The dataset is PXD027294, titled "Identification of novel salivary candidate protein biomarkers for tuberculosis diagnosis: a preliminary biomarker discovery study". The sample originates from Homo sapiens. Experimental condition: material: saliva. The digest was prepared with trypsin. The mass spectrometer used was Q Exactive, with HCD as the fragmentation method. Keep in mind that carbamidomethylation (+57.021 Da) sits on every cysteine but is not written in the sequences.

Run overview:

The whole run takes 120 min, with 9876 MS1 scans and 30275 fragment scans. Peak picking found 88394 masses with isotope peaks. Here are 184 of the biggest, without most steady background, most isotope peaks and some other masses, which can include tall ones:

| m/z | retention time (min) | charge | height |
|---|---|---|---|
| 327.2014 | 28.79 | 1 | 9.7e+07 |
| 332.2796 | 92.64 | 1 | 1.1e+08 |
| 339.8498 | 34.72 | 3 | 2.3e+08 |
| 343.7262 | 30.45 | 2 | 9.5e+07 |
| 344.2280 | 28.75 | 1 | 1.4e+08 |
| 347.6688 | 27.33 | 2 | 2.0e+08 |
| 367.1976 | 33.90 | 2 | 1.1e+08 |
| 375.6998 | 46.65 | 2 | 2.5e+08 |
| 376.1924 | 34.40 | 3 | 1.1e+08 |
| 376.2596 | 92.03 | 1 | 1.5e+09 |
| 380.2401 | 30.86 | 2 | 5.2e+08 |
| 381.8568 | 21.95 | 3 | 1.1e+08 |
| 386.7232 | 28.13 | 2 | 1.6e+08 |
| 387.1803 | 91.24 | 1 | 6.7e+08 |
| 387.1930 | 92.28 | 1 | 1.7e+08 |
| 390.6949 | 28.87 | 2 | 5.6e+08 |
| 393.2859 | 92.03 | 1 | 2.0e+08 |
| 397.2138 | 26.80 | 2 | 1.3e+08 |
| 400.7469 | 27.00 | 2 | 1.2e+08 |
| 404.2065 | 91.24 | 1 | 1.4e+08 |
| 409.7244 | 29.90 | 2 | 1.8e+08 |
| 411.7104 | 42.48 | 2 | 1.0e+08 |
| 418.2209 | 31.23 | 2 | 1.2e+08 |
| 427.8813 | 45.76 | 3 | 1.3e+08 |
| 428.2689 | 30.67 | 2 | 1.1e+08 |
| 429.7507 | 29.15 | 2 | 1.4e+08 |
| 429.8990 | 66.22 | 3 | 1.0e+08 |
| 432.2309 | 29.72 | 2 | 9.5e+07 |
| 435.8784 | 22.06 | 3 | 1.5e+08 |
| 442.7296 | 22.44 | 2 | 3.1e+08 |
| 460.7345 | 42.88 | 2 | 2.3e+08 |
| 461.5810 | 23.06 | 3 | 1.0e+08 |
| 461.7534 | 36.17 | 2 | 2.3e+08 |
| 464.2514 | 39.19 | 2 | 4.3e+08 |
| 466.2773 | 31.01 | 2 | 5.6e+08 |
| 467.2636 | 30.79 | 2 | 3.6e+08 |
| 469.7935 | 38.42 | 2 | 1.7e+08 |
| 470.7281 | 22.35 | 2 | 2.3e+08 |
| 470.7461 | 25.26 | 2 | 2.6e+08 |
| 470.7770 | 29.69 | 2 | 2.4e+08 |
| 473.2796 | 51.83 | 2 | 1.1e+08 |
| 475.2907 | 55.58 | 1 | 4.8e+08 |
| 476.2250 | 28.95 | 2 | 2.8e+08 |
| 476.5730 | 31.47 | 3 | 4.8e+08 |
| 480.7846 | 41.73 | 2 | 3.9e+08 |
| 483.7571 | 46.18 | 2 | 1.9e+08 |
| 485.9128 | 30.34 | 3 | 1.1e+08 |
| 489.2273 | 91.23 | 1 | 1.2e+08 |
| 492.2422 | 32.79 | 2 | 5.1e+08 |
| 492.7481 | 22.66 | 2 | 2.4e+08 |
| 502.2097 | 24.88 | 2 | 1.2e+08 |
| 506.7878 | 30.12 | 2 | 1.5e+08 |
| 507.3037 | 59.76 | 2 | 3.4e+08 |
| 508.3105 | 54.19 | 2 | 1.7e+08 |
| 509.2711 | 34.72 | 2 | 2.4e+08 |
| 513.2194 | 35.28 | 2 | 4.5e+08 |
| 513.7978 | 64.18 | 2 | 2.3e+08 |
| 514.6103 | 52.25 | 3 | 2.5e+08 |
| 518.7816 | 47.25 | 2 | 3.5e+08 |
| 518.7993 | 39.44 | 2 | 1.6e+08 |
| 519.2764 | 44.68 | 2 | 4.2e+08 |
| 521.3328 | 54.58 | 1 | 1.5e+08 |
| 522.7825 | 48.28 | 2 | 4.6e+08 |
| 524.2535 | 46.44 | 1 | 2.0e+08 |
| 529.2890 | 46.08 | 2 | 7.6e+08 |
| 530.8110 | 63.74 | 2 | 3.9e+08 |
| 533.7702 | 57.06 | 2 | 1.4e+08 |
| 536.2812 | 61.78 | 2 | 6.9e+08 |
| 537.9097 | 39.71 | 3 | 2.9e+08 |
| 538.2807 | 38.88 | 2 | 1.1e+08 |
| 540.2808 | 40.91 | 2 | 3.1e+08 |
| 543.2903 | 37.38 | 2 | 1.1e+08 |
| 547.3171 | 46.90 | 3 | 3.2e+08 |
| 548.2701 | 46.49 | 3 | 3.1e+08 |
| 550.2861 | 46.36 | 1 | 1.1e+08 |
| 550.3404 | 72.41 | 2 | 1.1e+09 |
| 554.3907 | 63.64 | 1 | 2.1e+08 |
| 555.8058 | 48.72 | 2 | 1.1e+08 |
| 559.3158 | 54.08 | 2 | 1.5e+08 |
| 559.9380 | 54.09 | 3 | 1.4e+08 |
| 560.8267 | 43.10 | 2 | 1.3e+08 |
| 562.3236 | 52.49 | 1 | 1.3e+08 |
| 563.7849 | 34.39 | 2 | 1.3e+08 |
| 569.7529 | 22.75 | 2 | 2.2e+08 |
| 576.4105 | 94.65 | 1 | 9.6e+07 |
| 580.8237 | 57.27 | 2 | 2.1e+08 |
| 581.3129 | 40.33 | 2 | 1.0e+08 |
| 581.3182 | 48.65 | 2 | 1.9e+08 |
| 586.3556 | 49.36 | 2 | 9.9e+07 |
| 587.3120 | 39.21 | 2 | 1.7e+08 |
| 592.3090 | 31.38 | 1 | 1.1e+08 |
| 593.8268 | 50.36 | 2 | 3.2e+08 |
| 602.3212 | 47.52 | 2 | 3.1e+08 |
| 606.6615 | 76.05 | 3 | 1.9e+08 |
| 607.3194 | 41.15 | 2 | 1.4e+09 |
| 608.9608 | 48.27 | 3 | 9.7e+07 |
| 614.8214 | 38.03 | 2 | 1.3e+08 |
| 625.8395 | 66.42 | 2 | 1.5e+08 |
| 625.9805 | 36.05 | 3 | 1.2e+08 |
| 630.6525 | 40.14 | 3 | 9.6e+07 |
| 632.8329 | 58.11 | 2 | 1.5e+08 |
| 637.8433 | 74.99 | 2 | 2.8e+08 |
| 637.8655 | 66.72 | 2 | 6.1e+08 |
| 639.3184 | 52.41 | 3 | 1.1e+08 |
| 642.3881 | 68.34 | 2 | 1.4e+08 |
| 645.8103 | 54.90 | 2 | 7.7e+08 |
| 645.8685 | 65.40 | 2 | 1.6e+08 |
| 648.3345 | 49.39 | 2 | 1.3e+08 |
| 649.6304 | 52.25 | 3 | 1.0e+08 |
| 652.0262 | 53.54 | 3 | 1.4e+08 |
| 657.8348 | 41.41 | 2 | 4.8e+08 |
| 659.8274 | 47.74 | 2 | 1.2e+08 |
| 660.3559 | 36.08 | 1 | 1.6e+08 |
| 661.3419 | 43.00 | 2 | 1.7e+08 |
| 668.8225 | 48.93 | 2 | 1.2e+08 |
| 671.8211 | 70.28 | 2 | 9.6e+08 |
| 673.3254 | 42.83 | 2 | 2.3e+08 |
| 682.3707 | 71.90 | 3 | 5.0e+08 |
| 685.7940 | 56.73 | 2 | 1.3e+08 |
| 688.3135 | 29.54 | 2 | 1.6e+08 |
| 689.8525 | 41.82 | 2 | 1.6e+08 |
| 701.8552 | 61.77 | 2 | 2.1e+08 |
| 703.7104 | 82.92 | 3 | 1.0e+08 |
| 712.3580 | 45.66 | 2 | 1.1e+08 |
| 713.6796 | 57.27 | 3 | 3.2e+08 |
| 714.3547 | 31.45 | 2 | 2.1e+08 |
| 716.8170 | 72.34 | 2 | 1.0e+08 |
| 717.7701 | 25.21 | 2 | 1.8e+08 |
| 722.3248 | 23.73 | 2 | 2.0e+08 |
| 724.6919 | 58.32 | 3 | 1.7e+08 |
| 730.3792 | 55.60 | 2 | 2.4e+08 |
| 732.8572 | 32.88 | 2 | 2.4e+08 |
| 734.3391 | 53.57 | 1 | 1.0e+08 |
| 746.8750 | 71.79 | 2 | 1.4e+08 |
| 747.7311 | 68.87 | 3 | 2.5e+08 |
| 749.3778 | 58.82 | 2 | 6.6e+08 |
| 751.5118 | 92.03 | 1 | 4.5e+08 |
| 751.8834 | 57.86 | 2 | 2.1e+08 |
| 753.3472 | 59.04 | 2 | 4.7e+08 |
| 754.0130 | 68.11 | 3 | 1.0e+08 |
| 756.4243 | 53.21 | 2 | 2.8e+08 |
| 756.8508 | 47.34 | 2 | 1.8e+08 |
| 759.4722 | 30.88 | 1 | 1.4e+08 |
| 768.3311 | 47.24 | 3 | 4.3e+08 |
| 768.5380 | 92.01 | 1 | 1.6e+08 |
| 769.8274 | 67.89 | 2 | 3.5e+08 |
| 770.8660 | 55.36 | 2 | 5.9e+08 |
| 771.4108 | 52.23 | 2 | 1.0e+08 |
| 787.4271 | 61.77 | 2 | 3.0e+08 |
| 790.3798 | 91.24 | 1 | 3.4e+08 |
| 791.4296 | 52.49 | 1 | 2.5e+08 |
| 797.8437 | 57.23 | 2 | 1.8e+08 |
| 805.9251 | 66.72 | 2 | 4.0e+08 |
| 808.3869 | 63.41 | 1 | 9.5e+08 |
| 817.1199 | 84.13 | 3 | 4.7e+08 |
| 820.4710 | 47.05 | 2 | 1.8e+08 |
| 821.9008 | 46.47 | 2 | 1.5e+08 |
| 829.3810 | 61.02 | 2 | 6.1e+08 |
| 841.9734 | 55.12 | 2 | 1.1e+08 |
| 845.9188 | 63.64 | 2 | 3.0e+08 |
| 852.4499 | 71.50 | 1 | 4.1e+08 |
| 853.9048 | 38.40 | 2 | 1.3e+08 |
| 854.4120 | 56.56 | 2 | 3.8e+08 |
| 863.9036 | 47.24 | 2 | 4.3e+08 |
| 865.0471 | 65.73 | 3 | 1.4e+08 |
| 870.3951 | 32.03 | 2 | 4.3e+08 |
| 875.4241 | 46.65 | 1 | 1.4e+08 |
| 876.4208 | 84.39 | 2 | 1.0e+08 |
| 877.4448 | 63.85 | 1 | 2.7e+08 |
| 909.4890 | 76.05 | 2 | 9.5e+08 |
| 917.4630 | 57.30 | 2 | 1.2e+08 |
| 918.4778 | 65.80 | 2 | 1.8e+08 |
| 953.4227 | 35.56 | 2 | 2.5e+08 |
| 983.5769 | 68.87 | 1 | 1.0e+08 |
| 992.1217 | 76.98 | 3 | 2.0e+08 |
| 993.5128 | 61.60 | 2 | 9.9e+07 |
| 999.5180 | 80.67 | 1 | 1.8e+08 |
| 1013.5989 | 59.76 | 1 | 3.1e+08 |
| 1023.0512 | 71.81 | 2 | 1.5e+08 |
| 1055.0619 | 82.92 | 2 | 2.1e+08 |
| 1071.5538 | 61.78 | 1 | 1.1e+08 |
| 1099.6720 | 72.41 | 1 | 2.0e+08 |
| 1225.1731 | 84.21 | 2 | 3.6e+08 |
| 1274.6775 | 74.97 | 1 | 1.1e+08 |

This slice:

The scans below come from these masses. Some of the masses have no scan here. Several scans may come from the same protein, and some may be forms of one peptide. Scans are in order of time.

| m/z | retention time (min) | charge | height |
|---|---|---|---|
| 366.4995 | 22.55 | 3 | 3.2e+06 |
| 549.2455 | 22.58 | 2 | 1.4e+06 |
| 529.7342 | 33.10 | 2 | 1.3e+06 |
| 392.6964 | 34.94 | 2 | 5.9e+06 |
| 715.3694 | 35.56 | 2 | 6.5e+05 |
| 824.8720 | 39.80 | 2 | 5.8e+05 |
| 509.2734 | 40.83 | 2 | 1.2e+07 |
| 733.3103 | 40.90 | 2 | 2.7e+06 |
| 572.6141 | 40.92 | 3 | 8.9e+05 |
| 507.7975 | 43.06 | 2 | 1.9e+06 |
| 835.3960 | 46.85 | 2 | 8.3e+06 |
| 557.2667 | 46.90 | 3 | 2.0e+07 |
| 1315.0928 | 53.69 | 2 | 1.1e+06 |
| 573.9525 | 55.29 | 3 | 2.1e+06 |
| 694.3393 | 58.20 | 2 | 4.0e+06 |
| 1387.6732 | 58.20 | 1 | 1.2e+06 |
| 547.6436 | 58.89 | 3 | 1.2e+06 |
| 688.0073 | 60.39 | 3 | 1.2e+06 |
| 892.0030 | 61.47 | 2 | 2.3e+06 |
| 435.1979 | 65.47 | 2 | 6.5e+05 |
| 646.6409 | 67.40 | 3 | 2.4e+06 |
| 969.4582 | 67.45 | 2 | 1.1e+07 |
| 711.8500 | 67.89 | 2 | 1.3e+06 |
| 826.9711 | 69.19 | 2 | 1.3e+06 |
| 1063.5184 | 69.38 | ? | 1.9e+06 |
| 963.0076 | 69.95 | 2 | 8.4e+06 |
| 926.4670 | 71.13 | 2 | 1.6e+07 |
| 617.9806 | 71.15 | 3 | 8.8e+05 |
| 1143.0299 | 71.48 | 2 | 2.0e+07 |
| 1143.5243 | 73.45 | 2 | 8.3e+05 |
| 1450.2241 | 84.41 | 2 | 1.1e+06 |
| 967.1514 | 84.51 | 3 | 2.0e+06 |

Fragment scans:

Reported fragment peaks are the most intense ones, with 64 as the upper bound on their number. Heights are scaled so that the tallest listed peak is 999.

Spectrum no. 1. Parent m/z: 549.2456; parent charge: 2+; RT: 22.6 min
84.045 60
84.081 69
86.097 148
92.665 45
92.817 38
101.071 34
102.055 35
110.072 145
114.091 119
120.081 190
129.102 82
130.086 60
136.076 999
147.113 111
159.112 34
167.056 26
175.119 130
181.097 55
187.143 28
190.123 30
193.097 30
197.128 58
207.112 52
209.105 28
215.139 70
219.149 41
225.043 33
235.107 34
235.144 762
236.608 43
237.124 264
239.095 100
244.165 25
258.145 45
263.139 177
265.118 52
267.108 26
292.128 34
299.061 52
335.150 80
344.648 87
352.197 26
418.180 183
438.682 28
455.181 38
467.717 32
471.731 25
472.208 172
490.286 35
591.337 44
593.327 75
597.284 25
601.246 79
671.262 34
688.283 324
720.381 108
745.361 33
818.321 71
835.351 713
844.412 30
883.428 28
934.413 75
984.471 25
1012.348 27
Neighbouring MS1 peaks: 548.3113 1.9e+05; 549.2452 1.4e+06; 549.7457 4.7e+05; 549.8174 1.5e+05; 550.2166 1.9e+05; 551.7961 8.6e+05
Peptide matches:
1. YVFSEHCR [almost certain, 99%]
From: Mucin-5B (MUC5B, Q9HC84)
Peak labels: y1 = 175.12, y2 = 335.15, y3 = 472.21, y4 = 601.25, y5 = 688.28, y5^2+ = 344.65, y6 = 835.35, y6^2+ = 418.18, y7 = 934.41, y7^2+ = 467.72, b2 = 263.14, y3-NH3 = 455.18, y5-NH3 = 671.26, y6-NH3 = 818.32, a2 = 235.14, int(FS-CO) = 207.11, int(FS) = 235.11, int(EH) = 267.11, immonium E-H2O = 84.05, immonium E = 102.06, immonium H = 110.07, immonium F = 120.08, immonium Y = 136.08

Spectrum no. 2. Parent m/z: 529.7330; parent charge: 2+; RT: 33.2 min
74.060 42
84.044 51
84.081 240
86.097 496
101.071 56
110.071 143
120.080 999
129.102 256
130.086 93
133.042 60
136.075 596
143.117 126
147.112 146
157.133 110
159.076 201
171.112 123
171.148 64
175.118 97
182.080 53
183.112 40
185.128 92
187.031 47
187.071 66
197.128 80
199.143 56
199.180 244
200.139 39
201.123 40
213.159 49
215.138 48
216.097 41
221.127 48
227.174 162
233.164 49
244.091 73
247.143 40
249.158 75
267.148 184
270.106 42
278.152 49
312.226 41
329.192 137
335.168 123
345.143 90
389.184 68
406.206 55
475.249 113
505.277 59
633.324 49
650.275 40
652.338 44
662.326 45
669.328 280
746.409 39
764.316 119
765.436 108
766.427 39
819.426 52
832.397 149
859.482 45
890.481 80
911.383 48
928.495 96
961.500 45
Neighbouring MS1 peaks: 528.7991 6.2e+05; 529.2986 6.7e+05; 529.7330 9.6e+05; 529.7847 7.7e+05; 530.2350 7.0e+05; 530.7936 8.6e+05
Peptide matches:
1. FFNEDQMK [highly likely, 95%]
From: Mucin-5B (MUC5B, Q9HC84)
Peak labels: y1 = 147.11, y2 = 278.15, y3 = 406.21, y5 = 650.28, y6 = 764.32, y7 = 911.38, y1-H2O = 129.10, y1-NH3 = 130.09, y3-NH3 = 389.18, a2 = 267.15, immonium E-H2O = 84.04, immonium K-NH3 = 84.08, immonium Q = 101.07, immonium F = 120.08

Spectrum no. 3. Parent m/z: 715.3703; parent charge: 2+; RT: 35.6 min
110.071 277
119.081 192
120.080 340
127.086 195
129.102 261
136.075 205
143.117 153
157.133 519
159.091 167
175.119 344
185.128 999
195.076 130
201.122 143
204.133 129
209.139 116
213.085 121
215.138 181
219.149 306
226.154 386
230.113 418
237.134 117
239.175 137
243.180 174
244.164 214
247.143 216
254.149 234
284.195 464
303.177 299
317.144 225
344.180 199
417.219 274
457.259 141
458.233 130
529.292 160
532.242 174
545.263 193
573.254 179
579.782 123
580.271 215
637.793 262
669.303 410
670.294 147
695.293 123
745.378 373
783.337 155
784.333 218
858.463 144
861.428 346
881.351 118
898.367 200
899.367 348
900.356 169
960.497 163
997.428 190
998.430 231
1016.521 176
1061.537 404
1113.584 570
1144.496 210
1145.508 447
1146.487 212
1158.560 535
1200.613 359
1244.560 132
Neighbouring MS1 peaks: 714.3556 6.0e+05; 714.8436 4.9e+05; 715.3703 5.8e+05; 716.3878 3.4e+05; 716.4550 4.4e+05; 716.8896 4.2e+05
Peptide matches:
1. TQSPGTLSLSPGER [almost certain, 99%]
From: Immunoglobulin kappa variable 3-20 (IGKV3-20, P01619)
Peak labels: y1 = 175.12, y4 = 458.23, y5 = 545.26, y7 = 745.38, y8 = 858.46, y10 = 1016.52, y11 = 1113.58, y12 = 1200.61, b2 = 230.11, b3 = 317.14, b2-NH3 = 213.09

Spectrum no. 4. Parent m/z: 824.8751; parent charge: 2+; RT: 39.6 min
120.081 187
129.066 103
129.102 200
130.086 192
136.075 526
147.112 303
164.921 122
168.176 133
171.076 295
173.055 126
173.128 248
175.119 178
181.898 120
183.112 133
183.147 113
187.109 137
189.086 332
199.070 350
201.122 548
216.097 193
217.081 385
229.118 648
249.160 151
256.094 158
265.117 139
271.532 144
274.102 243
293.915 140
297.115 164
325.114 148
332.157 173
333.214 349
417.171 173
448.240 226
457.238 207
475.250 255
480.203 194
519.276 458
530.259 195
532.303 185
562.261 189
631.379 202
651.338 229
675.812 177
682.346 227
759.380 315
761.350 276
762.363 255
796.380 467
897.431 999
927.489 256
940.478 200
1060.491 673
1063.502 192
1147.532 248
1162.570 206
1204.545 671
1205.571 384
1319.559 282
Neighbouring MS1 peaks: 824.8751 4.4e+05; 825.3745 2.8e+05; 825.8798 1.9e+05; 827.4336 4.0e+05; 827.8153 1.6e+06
Peptide matches:
1. ISWDGGSTYYADSVK [almost certain, 99%]
From: Immunoglobulin heavy variable 3-43D (IGHV3-43D, P0DP04) (or a close relative)
Peak labels: y1 = 147.11, y3 = 333.21, y4 = 448.24, y5 = 519.28, y6 = 682.35, y11 = 1147.53, b2 = 201.12, y1-H2O = 129.10, y1-NH3 = 130.09, b2-H2O = 183.11, a2 = 173.13, int(ADS-H2O) = 256.09, int(ADS) = 274.10, immonium Y = 136.08

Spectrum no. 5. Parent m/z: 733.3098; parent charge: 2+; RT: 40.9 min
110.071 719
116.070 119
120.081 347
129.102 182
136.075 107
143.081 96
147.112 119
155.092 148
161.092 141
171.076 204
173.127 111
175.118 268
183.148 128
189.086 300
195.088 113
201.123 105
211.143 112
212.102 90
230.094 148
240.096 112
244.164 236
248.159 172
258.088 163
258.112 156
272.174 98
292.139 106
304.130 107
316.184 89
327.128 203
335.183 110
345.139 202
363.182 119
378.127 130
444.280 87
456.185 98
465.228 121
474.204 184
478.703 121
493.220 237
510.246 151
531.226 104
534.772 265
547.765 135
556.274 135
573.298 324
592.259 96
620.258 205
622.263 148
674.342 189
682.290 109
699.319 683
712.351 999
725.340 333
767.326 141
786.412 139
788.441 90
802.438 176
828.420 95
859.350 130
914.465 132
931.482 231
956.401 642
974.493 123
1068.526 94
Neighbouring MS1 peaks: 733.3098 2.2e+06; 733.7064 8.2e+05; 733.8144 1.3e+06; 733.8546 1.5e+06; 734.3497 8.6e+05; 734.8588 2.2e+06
Peptide matches:
1. STSSFPCPAGHFNG [highly likely, 90%]
From: Galectin-3-binding protein (LGALS3BP, Q08380)
Peak labels: y4 = 474.20, y5 = 531.23, y7 = 699.32, y8 = 859.35, y9 = 956.40, y9^2+ = 478.70, b2 = 189.09, y7-NH3 = 682.29, b2-H2O = 171.08, b4-H2O = 345.14, a2 = 161.09, int(PAGHF) = 510.25, int(PCPAGH) = 620.26, immonium H = 110.07, immonium F = 120.08

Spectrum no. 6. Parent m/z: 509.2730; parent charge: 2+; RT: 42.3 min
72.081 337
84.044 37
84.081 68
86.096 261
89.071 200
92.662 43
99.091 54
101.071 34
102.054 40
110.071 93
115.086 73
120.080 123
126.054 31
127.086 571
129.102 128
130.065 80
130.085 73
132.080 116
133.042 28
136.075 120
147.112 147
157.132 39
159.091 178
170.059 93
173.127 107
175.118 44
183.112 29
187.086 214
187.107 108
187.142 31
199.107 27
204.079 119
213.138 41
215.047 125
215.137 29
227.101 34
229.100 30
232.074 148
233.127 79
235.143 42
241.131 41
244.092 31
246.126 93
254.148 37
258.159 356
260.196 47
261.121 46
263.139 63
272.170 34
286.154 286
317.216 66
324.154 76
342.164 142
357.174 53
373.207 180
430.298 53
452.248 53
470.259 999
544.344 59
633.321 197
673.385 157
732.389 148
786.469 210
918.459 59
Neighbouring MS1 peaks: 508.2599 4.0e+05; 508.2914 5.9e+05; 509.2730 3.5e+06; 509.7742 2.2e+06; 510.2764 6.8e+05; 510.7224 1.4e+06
Peptide matches:
1. (+43.01)-EALIQCLK [more likely than not, 70%]
2. VWVYPPEK [less likely, 5%]
3. ACLENLGLK [less likely, 5%]
From: CDK5 regulatory subunit-associated protein 2 (CDK5RAP2, Q96SN8), if the peptide is right
Peak labels for the leading candidate: y1 = 147.11, y2 = 260.20, b2 = 244.09, b3 = 357.17, b4 = 470.26, y1-H2O = 129.10, y1-NH3 = 130.09, b4-H2O = 452.25, immonium E-H2O = 84.04, immonium K-NH3 = 84.08, immonium L/I = 86.10, immonium Q = 101.07, immonium E = 102.05, immonium C(cam) = 133.04

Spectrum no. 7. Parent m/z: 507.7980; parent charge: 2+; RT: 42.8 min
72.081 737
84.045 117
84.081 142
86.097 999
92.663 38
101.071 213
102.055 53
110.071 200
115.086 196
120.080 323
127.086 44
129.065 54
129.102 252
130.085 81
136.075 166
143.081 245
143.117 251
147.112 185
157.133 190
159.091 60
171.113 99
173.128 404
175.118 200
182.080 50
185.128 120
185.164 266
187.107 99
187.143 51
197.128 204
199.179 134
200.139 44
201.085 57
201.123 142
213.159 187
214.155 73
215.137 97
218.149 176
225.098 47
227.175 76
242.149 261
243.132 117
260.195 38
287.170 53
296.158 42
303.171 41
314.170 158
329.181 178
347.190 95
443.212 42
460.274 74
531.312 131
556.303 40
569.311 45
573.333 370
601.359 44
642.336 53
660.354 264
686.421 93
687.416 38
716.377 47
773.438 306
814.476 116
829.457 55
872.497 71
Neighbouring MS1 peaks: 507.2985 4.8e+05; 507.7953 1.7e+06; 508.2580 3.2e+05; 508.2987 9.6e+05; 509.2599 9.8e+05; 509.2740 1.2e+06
Peptide matches:
1. (+43.01)-VVSLSTPIR [about even, 55%]
2. QILSDVAIR [less likely, 5%]
3. SIQLPTTVR [less likely, 5%]
From: Testis-specific Y-encoded-like protein 4 (TSPYL4, Q9UJ04), if the peptide is right
Peak labels for the leading candidate: y1 = 175.12, y5 = 573.33, y5^2+ = 287.17, y6 = 686.42, b1 = 143.08, b2 = 242.15, b3 = 329.18, y5-NH3 = 556.30, a1 = 115.09, a2 = 214.16, immonium V = 72.08, immonium L/I = 86.10

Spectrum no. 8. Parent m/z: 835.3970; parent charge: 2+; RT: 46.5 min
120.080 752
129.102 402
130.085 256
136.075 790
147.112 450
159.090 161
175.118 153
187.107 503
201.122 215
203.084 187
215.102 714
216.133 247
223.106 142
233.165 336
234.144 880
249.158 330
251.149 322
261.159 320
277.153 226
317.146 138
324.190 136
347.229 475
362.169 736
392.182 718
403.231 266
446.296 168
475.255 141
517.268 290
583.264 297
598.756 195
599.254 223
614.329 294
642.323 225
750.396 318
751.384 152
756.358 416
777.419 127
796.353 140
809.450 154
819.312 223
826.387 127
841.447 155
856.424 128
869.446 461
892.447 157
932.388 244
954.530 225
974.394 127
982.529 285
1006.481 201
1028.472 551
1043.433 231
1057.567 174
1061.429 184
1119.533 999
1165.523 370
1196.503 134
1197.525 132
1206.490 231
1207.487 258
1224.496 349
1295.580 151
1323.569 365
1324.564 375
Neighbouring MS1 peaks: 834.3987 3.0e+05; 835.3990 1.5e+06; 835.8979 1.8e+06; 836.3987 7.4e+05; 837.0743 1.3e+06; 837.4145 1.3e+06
Peptide matches:
1. LYDLHGDCSYVLSK [almost certain, 99%]
From: Mucin-5B (MUC5B, Q9HC84)
Peak labels: y1 = 147.11, y2 = 234.14, y3 = 347.23, y4 = 446.30, y7 = 856.42, y9 = 1028.47, y10 = 1165.52, y10^2+ = 583.26, b2 = 277.15, b3 = 392.18, b5 = 642.32, b8 = 974.39, b9 = 1061.43, b10 = 1224.50, b11 = 1323.57, y1-H2O = 129.10, y1-NH3 = 130.09, y2-H2O = 216.13, b7-H2O = 796.35, b9-H2O = 1043.43, b10-H2O = 1206.49, a2 = 249.16, a5 = 614.33, a10 = 1196.50, parent-H2O^2+ = 826.39, immonium Y = 136.08, b10-H2O iso1 = 1207.49, b11 iso1 = 1324.56

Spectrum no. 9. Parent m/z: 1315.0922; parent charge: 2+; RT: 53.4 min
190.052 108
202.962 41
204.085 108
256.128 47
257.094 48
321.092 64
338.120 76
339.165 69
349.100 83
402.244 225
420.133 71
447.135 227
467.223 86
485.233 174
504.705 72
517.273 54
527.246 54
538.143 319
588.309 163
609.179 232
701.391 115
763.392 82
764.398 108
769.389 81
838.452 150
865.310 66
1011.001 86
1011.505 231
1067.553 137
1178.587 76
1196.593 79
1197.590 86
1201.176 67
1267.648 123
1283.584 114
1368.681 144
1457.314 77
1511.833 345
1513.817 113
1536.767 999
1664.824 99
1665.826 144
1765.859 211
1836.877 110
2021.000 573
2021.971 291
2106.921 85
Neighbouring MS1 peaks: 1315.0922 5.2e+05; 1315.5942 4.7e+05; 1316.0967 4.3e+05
Peptide matches:
1. (+42.01)-M(+15.99)MCGAPSATQPATAETQHIADQVR [more likely than not, 70%]
2. (+42.01)-MM(+15.99)CGAPSATQPATAETQHIADQVR [less likely, 30%]
From: Cystatin-B (CSTB, P04080)
Peak labels for the leading candidate: y3 = 402.24, y4 = 517.27, y5 = 588.31, y6 = 701.39, y7 = 838.45, y9 = 1067.55, y10 = 1196.59, y12 = 1368.68, y14 = 1536.77, y15 = 1664.82, y16 = 1765.86, y19 = 2021.00, y19^2+ = 1011.00, b1 = 190.05, b2 = 321.09, b4 = 538.14, b5 = 609.18, y10-H2O = 1178.59, b2-CH4SO = 257.09, int(APS) = 256.13, int(MCG) = 349.10, int(MCGA) = 420.13, int(PSATQ) = 485.23, y10 iso1 = 1197.59, y15 iso1 = 1665.83

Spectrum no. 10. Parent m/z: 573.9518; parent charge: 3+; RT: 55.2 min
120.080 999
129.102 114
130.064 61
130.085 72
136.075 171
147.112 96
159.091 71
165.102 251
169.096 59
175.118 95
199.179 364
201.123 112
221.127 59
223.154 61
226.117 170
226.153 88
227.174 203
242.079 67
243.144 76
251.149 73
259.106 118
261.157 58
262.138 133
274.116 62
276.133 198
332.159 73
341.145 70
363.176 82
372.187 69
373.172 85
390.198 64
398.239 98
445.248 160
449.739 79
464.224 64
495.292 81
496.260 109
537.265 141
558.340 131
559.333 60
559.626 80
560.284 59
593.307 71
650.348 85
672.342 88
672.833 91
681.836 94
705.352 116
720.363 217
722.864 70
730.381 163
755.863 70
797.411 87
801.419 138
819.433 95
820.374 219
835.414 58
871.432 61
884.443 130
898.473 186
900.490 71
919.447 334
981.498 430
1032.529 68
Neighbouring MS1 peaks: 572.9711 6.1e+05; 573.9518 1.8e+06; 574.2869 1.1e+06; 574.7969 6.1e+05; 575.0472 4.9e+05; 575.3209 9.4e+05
Peptide matches:
1. FQTPQHPSFLFQDK [almost certain, 99%]
From: Galectin-3-binding protein (LGALS3BP, Q08380)
Peak labels: y1 = 147.11, y2 = 262.14, y3 = 390.20, y4 = 537.27, y5 = 650.35, y6 = 797.41, y7 = 884.44, y8 = 981.50, y11^2+ = 672.34, y12^2+ = 722.86, b2 = 276.13, y1-H2O = 129.10, y1-NH3 = 130.09, y3-H2O = 372.19, y3-NH3 = 373.17, b2-NH3 = 259.11, int(PSF) = 332.16, int(PQH) = 363.18, int(TPQH) = 464.22, int(PSFLFQ) = 720.36, immonium F = 120.08

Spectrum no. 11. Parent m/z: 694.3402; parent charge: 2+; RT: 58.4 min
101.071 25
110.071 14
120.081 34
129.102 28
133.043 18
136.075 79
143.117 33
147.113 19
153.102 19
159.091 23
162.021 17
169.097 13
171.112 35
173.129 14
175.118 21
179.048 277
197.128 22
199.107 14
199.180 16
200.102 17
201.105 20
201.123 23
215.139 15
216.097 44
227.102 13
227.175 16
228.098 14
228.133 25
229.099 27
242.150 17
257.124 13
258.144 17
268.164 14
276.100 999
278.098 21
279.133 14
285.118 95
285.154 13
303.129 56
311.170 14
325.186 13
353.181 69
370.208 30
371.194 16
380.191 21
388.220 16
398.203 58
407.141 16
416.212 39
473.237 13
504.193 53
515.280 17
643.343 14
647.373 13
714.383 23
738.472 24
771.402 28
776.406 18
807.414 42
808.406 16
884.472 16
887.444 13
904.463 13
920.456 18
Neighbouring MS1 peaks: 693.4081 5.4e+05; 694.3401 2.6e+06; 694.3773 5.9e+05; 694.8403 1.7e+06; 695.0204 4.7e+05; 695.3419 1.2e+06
Peptide matches:
1. AVSTGVQAGIPMPC [almost certain, 99%]
From: 6-phosphogluconate dehydrogenase, decarboxylating (PGD, P52209)
Peak labels: y1 = 179.05, y2 = 276.10, y3 = 407.14, y4 = 504.19, b2 = 171.11, b3 = 258.14, b5 = 416.21, b6 = 515.28, b7 = 643.34, b8 = 714.38, b9 = 771.40, b10 = 884.47, b2-H2O = 153.10, b5-H2O = 398.20, a2 = 143.12, a5 = 388.22, int(QA) = 200.10, int(PM-CO) = 201.11, int(VQ) = 228.13, int(PM) = 229.10, int(AGI) = 242.15, int(QAG) = 257.12, int(GIP) = 268.16, int(GVQ) = 285.15, int(QAGI) = 370.21, immonium Q = 101.07, immonium C(cam) = 133.04

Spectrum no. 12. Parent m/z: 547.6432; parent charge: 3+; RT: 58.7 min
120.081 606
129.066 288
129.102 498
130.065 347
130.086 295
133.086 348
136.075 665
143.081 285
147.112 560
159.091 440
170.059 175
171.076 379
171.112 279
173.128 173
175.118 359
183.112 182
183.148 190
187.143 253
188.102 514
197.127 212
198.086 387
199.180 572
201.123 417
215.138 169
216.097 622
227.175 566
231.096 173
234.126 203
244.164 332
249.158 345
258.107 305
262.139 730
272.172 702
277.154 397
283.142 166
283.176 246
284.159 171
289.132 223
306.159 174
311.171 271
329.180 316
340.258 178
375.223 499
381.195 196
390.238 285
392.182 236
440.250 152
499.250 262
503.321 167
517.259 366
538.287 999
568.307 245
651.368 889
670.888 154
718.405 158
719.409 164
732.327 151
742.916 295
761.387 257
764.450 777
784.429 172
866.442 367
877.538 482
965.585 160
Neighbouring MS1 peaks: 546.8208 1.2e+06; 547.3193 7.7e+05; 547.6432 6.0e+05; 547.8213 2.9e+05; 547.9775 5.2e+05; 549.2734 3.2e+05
Peptide matches:
1. (+43.01)-IGAEVYHNLKNVIK [less likely, 25%]
2. IGAEVYHNLK(+43.01)NVIK [less likely, 5%]
From: Alpha-enolase (ENO1, P06733), if the peptide is right
Peak labels for the leading candidate: y1 = 147.11, y8 = 965.59, y13^2+ = 742.92, y1-NH3 = 130.09, a1 = 129.10, immonium Y = 136.08

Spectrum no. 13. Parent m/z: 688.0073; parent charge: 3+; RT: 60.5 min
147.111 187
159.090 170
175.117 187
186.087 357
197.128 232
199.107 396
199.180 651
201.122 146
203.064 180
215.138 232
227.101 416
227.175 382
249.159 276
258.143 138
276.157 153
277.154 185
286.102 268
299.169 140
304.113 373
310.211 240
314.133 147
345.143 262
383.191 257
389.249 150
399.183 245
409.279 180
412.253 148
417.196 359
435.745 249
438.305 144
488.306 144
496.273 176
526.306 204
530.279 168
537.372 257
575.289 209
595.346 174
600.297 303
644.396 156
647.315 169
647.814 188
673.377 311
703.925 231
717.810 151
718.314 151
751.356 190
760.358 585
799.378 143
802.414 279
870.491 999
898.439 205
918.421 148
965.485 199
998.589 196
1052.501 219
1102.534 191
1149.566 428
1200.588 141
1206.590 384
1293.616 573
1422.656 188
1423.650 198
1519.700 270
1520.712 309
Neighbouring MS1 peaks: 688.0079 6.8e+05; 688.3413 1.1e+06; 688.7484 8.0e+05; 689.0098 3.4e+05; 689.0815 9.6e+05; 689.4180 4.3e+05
Peptide matches:
1. LIANMPESGPSYEFHLTR [almost certain, 99%]
From: ERO1-like protein alpha (ERO1A, Q96HE7)
Peak labels: y1 = 175.12, y3 = 389.25, y4 = 526.31, y5 = 673.38, y6 = 802.41, y7 = 965.49, y8 = 1052.50, y9 = 1149.57, y9^2+ = 575.29, y10 = 1206.59, y11 = 1293.62, y11^2+ = 647.32, y12 = 1422.66, y13 = 1519.70, y13^2+ = 760.36, y16^2+ = 918.42, b2 = 227.18, b4 = 412.25, y13-H2O^2+ = 751.36, a2 = 199.18, int(IAN) = 299.17, int(PES) = 314.13, y11^2+ iso1 = 647.81, y12 iso1 = 1423.65, y13 iso1 = 1520.71

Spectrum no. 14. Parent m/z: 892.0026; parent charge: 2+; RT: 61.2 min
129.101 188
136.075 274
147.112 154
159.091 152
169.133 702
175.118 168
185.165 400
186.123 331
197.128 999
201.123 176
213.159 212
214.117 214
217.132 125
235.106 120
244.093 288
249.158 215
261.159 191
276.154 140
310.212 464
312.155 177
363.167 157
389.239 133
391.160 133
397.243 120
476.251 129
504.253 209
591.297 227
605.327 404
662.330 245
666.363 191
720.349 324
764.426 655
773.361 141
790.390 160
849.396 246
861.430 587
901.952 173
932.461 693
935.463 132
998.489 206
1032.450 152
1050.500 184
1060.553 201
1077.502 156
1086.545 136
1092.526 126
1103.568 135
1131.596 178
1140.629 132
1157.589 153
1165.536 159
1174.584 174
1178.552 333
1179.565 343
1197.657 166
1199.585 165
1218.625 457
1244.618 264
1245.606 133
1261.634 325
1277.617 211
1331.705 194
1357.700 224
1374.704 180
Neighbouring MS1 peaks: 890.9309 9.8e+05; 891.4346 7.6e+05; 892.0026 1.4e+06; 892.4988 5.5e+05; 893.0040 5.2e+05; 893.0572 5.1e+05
Peptide matches:
1. LVPVLSAK(+43.01)AAQASDLEK [highly likely, 90%]
From: Transaldolase (TALDO1, P37837)
Peak labels: y1 = 147.11, y2 = 276.15, y3 = 389.24, y5 = 591.30, y6 = 662.33, y7 = 790.39, y8 = 861.43, y9 = 932.46, y10 = 1103.57, y11 = 1174.58, y12 = 1261.63, y13 = 1374.70, b2 = 213.16, b3 = 310.21, y1-H2O = 129.10, y7-NH3 = 773.36, y10-NH3 = 1086.55, y11-NH3 = 1157.59, y12-NH3 = 1244.62, y13-NH3 = 1357.70, a2 = 185.17, int(PVLS) = 397.24

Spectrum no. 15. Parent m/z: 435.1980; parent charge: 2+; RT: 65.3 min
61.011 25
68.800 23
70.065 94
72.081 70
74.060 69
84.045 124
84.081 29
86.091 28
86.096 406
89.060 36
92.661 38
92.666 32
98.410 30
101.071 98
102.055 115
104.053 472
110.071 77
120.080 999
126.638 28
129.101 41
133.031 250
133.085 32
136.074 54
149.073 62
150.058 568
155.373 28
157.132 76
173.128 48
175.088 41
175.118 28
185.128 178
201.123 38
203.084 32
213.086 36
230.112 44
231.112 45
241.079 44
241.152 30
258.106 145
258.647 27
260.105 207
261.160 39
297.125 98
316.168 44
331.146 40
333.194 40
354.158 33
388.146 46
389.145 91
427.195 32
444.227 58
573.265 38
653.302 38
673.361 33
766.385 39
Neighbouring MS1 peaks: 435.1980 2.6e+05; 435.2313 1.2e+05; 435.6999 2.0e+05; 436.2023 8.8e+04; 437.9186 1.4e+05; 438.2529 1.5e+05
Peptide matches:
1. LAMQEFM [highly likely, 95%]
From: Alpha-enolase (ENO1, P06733) (or a close relative)
Peak labels: y1 = 150.06, y2 = 297.13, b2 = 185.13, b3 = 316.17, b4 = 444.23, b5 = 573.27, b4-NH3 = 427.20, a2 = 157.13, int(AM-CO) = 175.09, int(AM) = 203.08, int(QE-CO) = 230.11, int(QE) = 258.11, int(MQ) = 260.11, int(MQE) = 389.15, immonium E-H2O = 84.05, immonium L/I = 86.10, immonium Q = 101.07, immonium E = 102.06, immonium M = 104.05, immonium F = 120.08

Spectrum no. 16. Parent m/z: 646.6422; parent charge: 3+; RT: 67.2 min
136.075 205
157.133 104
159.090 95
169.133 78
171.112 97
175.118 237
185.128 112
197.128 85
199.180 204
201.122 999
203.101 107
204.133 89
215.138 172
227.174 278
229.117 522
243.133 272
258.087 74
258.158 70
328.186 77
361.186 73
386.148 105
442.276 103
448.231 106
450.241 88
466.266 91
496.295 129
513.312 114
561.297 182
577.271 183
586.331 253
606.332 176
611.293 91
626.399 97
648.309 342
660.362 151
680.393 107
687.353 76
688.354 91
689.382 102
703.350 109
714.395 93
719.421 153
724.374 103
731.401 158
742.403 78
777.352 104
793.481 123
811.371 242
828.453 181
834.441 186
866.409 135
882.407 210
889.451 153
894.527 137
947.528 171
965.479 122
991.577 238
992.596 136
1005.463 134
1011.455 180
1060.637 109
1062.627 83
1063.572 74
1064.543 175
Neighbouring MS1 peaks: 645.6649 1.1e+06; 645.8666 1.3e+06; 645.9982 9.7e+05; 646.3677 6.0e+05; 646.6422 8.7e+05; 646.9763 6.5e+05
Peptide matches:
1. LEVPCQSLEAYAELCR [almost certain, 99%]
From: Mucin-5B (MUC5B, Q9HC84)
Peak labels: y1 = 175.12, y3 = 448.23, y4 = 577.27, y5 = 648.31, y6 = 811.37, y7 = 882.41, y8 = 1011.46, b2 = 243.13, a2 = 215.14, int(PCQ) = 386.15, immonium Y = 136.08

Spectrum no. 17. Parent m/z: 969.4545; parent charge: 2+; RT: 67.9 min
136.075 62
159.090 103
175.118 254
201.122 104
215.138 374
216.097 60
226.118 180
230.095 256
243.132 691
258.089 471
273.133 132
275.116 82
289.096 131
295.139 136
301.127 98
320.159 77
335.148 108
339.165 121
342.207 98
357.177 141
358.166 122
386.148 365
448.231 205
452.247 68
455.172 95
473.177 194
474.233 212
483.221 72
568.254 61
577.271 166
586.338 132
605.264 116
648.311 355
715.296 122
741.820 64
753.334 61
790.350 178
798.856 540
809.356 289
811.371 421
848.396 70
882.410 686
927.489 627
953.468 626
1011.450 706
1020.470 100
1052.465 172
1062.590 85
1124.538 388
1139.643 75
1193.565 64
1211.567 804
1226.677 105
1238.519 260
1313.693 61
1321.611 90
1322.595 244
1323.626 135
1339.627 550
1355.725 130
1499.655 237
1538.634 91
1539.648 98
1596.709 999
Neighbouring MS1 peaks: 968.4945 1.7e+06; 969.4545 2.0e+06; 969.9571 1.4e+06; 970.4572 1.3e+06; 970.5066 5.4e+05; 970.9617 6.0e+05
Same neutral mass as scan 16, at another charge. Recurring here: scan 16's b2, y1, y3, y4, y5, y6, y7 and y8.
Peptide matches:
1. LEVPCQSLEAYAELCR [almost certain, 99%]
From: Mucin-5B (MUC5B, Q9HC84)
Peak labels: y1 = 175.12, y2 = 335.15, y3 = 448.23, y4 = 577.27, y5 = 648.31, y6 = 811.37, y7 = 882.41, y8 = 1011.45, y9 = 1124.54, y10 = 1211.57, y11 = 1339.63, y12 = 1499.66, y13 = 1596.71, y13^2+ = 798.86, y14^2+ = 848.40, b2 = 243.13, y10-H2O = 1193.57, y11-H2O = 1321.61, y11-NH3 = 1322.60, y12-NH3^2+ = 741.82, y13-NH3^2+ = 790.35, a2 = 215.14, int(SL) = 201.12, int(QS) = 216.10, int(PC-CO) = 230.10, int(PC) = 258.09, int(CQ) = 289.10, int(PCQ) = 386.15, int(PCQS) = 473.18, immonium Y = 136.08

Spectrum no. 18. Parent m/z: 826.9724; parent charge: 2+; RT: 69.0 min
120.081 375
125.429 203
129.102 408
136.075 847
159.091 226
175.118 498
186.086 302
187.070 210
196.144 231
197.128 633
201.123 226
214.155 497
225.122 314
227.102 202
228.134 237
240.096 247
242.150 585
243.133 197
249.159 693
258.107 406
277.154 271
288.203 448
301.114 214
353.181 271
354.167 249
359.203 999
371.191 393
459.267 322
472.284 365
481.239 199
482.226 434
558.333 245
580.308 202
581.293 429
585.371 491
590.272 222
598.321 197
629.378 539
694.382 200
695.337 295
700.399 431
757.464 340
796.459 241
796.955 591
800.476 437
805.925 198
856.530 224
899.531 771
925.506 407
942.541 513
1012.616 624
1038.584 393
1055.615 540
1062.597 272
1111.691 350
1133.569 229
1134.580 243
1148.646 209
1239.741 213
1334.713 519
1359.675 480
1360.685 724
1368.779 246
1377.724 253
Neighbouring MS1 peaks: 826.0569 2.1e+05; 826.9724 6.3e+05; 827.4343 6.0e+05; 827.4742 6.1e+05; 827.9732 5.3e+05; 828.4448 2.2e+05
Peptide matches:
1. QLEQVIAK(+43.01)DLLPSR [highly likely, 90%]
From: Fibrinogen alpha chain (FGA, P02671)
Peak labels: y1 = 175.12, y3 = 359.20, y4 = 472.28, y5 = 585.37, y6 = 700.40, y8 = 942.54, y9 = 1055.62, b2 = 242.15, b3 = 371.19, b5 = 598.32, y8-NH3 = 925.51, y9-NH3 = 1038.58, b2-NH3 = 225.12, b3-H2O = 353.18, b3-NH3 = 354.17, b4-H2O = 481.24, b4-NH3 = 482.23, b5-H2O = 580.31, b5-NH3 = 581.29, b6-NH3 = 694.38, a2 = 214.16

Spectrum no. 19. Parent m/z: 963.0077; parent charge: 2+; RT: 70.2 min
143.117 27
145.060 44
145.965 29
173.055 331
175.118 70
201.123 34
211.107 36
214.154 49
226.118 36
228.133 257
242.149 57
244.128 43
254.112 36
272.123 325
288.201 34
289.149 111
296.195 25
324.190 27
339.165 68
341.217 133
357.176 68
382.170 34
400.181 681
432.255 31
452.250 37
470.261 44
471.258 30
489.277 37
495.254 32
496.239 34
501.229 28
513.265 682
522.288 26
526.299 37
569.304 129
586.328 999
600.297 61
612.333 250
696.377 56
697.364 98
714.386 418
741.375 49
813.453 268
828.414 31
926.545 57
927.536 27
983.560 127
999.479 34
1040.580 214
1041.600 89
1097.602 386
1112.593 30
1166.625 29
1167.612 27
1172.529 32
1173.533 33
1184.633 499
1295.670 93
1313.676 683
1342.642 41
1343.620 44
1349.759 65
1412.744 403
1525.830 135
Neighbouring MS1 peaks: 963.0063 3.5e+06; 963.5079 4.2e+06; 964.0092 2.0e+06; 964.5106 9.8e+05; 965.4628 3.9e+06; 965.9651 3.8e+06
Peptide matches: no peptide assigned

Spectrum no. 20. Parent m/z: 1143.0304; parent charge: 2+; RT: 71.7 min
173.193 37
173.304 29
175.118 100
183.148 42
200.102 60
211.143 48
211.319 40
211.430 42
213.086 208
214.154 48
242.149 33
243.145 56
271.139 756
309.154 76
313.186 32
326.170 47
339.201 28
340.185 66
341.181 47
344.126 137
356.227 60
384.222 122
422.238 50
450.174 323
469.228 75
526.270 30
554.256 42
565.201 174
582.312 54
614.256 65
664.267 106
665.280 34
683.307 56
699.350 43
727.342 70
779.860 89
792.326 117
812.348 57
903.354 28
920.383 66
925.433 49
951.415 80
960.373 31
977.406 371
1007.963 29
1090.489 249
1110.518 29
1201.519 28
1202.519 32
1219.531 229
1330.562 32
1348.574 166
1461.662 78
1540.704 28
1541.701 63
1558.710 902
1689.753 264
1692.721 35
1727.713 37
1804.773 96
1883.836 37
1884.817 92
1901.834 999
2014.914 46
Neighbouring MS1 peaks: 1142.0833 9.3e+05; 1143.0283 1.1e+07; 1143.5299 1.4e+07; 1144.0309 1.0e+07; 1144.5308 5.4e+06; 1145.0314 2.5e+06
Peptide matches:
1. AAQLPDMPLEELGQQVDCDR [almost certain, 99%]
From: Mucin-5B (MUC5B, Q9HC84)
Peak labels: y1 = 175.12, y3 = 450.17, y4 = 565.20, y5 = 664.27, y6 = 792.33, y7 = 920.38, y8 = 977.41, y9 = 1090.49, y10 = 1219.53, y11 = 1348.57, y12 = 1461.66, y13 = 1558.71, y13^2+ = 779.86, y14 = 1689.75, y15 = 1804.77, y16 = 1901.83, y16^2+ = 951.42, y17 = 2014.91, y17^2+ = 1007.96, b3 = 271.14, b4 = 384.22, b7 = 727.34, y7-NH3 = 903.35, y8-NH3 = 960.37, y10-H2O = 1201.52, y11-H2O = 1330.56, y13-H2O = 1540.70, y16-NH3 = 1884.82, a3 = 243.15, a4 = 356.23, a7 = 699.35, int(LP-CO) = 183.15, int(AQ) = 200.10, int(LP) = 211.14, int(PD) = 213.09, int(QL-CO) = 214.15, int(QL) = 242.15, int(AQL) = 313.19, int(LPD) = 326.17, int(QLP) = 339.20, int(PLE) = 340.19, int(PDM) = 344.13, int(PLEE) = 469.23, int(PLEEL) = 582.31, int(PDMPLE) = 683.31, y10-H2O iso1 = 1202.52

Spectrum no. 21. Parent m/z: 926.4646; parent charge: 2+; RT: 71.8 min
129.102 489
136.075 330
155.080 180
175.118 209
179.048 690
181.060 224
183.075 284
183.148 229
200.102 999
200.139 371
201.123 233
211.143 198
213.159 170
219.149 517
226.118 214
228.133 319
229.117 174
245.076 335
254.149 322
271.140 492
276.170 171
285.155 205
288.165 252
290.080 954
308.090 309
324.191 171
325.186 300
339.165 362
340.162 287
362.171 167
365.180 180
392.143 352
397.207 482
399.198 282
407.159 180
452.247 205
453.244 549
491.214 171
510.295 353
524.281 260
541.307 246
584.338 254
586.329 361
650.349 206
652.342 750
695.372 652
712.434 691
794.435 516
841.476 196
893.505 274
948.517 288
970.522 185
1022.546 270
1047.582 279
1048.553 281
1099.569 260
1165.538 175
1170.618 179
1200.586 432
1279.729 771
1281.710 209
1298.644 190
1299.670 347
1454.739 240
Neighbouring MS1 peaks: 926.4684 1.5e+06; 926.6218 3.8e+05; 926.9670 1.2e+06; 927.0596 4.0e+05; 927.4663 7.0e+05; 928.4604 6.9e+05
Peptide matches:
1. AQAQPGVPLGELGQVVEC [almost certain, 99%]
From: Mucin-5B (MUC5B, Q9HC84)
Peak labels: y1 = 179.05, y2 = 308.09, y3 = 407.16, y11 = 1200.59, y12 = 1299.67, b2 = 200.10, b3 = 271.14, b4 = 399.20, b7 = 652.34, y2-H2O = 290.08, b2-NH3 = 183.08, int(PGV) = 254.15, int(GQV) = 285.16, int(PLGE) = 397.21, int(PLGEL) = 510.30

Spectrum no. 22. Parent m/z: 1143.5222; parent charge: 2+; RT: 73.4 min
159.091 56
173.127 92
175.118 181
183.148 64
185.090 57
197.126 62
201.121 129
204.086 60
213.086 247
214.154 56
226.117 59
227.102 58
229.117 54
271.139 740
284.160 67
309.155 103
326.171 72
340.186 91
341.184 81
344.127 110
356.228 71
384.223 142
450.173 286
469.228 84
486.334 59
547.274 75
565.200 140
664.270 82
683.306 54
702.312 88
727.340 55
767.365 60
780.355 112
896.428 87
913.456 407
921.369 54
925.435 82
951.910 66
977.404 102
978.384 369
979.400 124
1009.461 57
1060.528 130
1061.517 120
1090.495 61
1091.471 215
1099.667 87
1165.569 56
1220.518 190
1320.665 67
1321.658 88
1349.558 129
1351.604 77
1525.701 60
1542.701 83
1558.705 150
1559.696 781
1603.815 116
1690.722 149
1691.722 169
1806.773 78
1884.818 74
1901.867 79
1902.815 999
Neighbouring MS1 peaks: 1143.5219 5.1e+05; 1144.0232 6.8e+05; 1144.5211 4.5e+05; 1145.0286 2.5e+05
Relative to scan 20, this peptide measures about 0.98 Da heavier. Shared peaks include scan 20's b3, b4, b7, y1, y3, y4 and y5. Moved by the same mass: that scan's y7 to 921.37, y8 to 978.38, y9 to 1091.47, y10 to 1220.52, y11 to 1349.56.
Peptide matches:
1. AAQLPDMPLEELGQQ(+0.98)VDCDR [about even, 55%]
2. AAQLPDMPLEELGQ(+0.98)QVDCDR [about even, 45%]
From: Mucin-5B (MUC5B, Q9HC84)
Peak labels for the leading candidate: y1 = 175.12, y3 = 450.17, y4 = 565.20, y5 = 664.27, y7 = 921.37, y8 = 978.38, y9 = 1091.47, y10 = 1220.52, y11 = 1349.56, y13 = 1559.70, y13^2+ = 780.36, y14 = 1690.72, y16 = 1902.82, y16^2+ = 951.91, b3 = 271.14, b4 = 384.22, b7 = 727.34, y16-H2O = 1884.82, a4 = 356.23, int(PD-CO) = 185.09, int(Q(+0.98)V-CO) = 201.12, int(PD) = 213.09, int(Q(+0.98)V) = 229.12, int(LPD) = 326.17, int(PLE) = 340.19, int(PDM) = 344.13, int(PLEE) = 469.23, int(PDMPLE) = 683.31, y14 iso1 = 1691.72

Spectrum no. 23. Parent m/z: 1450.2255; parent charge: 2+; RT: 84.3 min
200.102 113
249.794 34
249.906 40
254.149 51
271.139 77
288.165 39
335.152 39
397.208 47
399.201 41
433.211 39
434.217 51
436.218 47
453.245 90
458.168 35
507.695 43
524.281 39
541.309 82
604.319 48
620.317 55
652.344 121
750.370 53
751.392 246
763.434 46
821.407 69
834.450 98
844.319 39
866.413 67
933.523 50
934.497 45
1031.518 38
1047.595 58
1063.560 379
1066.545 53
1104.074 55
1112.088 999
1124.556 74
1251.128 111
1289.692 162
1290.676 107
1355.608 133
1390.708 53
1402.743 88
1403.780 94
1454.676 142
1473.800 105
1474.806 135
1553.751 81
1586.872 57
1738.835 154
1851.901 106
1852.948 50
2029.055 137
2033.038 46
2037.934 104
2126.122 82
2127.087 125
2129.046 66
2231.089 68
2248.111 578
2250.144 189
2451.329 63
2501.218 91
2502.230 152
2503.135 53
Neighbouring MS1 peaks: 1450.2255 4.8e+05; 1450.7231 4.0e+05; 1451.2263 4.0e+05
Compared with scan 21, the neutral mass is about 1047.52 Da heavier. The peaks in common include scan 21's b2, b3, b4 and b7. Shifted by that mass: scan 21's y2 to 1355.61 (y11 here), y3 to 1454.68 (y12 here), y11 to 2248.11 (y20 here).
Peptide matches:
1. AQAQPGVPLGELGQVVECSLDFGLVCR [almost certain, 99%]
From: Mucin-5B (MUC5B, Q9HC84)
Peak labels: y2 = 335.15, y3 = 434.22, y5 = 604.32, y6 = 751.39, y7 = 866.41, y9 = 1066.55, y11 = 1355.61, y12 = 1454.68, y13 = 1553.75, y15 = 1738.84, y16 = 1851.90, y18 = 2037.93, y20 = 2248.11, y20^2+ = 1124.56, y23 = 2501.22, y23^2+ = 1251.13, b2 = 200.10, b3 = 271.14, b4 = 399.20, b7 = 652.34, y20-NH3 = 2231.09, b11-NH3 = 1031.52, int(PGV) = 254.15, int(PLGE) = 397.21, int(LDFG) = 433.21, y23 iso1 = 2502.23

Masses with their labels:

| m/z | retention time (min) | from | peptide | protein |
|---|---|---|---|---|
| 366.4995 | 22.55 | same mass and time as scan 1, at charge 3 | YVFSEHCR | MUC5B |
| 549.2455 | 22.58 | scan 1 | YVFSEHCR | MUC5B |
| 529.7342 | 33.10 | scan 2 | FFNEDQMK | MUC5B |
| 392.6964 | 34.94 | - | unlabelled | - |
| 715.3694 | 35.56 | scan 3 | TQSPGTLSLSPGER | IGKV3-20 |
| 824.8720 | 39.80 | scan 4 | ISWDGGSTYYADSVK | IGHV3-43D (or a close relative) |
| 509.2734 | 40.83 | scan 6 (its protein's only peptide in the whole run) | (+43.01)-EALIQCLK (uncertain) | CDK5RAP2, if the peptide is right (rests on one peptide) |
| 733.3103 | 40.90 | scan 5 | STSSFPCPAGHFNG | LGALS3BP |
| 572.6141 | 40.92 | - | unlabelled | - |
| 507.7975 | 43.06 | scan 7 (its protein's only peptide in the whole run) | (+43.01)-VVSLSTPIR (uncertain) | TSPYL4, if the peptide is right (rests on one peptide) |
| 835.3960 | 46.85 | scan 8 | LYDLHGDCSYVLSK | MUC5B |
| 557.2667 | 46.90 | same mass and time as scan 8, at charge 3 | LYDLHGDCSYVLSK | MUC5B |
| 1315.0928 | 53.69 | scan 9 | (+42.01)-M(+15.99)MCGAPSATQPATAETQHIADQVR (site uncertain) | CSTB |
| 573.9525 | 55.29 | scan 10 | FQTPQHPSFLFQDK | LGALS3BP |
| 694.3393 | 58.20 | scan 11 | AVSTGVQAGIPMPC | PGD |
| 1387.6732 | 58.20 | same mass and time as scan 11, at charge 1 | AVSTGVQAGIPMPC | PGD |
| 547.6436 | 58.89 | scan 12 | (+43.01)-IGAEVYHNLKNVIK (only a guess) | ENO1, if the peptide is right |
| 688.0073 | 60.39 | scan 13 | LIANMPESGPSYEFHLTR | ERO1A |
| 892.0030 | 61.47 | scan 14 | LVPVLSAK(+43.01)AAQASDLEK | TALDO1 |
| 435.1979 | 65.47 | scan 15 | LAMQEFM | ENO1 (or a close relative) |
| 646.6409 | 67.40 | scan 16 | LEVPCQSLEAYAELCR | MUC5B |
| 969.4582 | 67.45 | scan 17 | LEVPCQSLEAYAELCR | MUC5B |
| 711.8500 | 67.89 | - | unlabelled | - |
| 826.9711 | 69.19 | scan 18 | QLEQVIAK(+43.01)DLLPSR | FGA |
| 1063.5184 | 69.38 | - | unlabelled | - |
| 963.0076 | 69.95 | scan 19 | unlabelled | - |
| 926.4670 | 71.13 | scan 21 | AQAQPGVPLGELGQVVEC | MUC5B |
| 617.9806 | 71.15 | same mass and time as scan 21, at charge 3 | AQAQPGVPLGELGQVVEC | MUC5B |
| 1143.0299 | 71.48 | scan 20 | AAQLPDMPLEELGQQVDCDR | MUC5B |
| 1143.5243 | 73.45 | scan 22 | AAQLPDMPLEELGQQ(+0.98)VDCDR (site uncertain) | MUC5B |
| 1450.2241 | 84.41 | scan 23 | AQAQPGVPLGELGQVVECSLDFGLVCR | MUC5B |
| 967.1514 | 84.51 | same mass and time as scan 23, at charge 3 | AQAQPGVPLGELGQVVECSLDFGLVCR | MUC5B |

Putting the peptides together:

- Scans 1, 2, 8, 16, 17, 20, 21, 22 and 23: 7 peptides of Mucin-5B (MUC5B, Q9HC84). These scans cover residues 101-108, 440-453, 1206-1213, 1382-1401, 4176-4202 and 5324-5339 of its 5762 residues.
- Scans 5 and 10: 2 peptides of Galectin-3-binding protein (LGALS3BP, Q08380). These scans cover residues 461-474 and 555-568 of its 585 residues.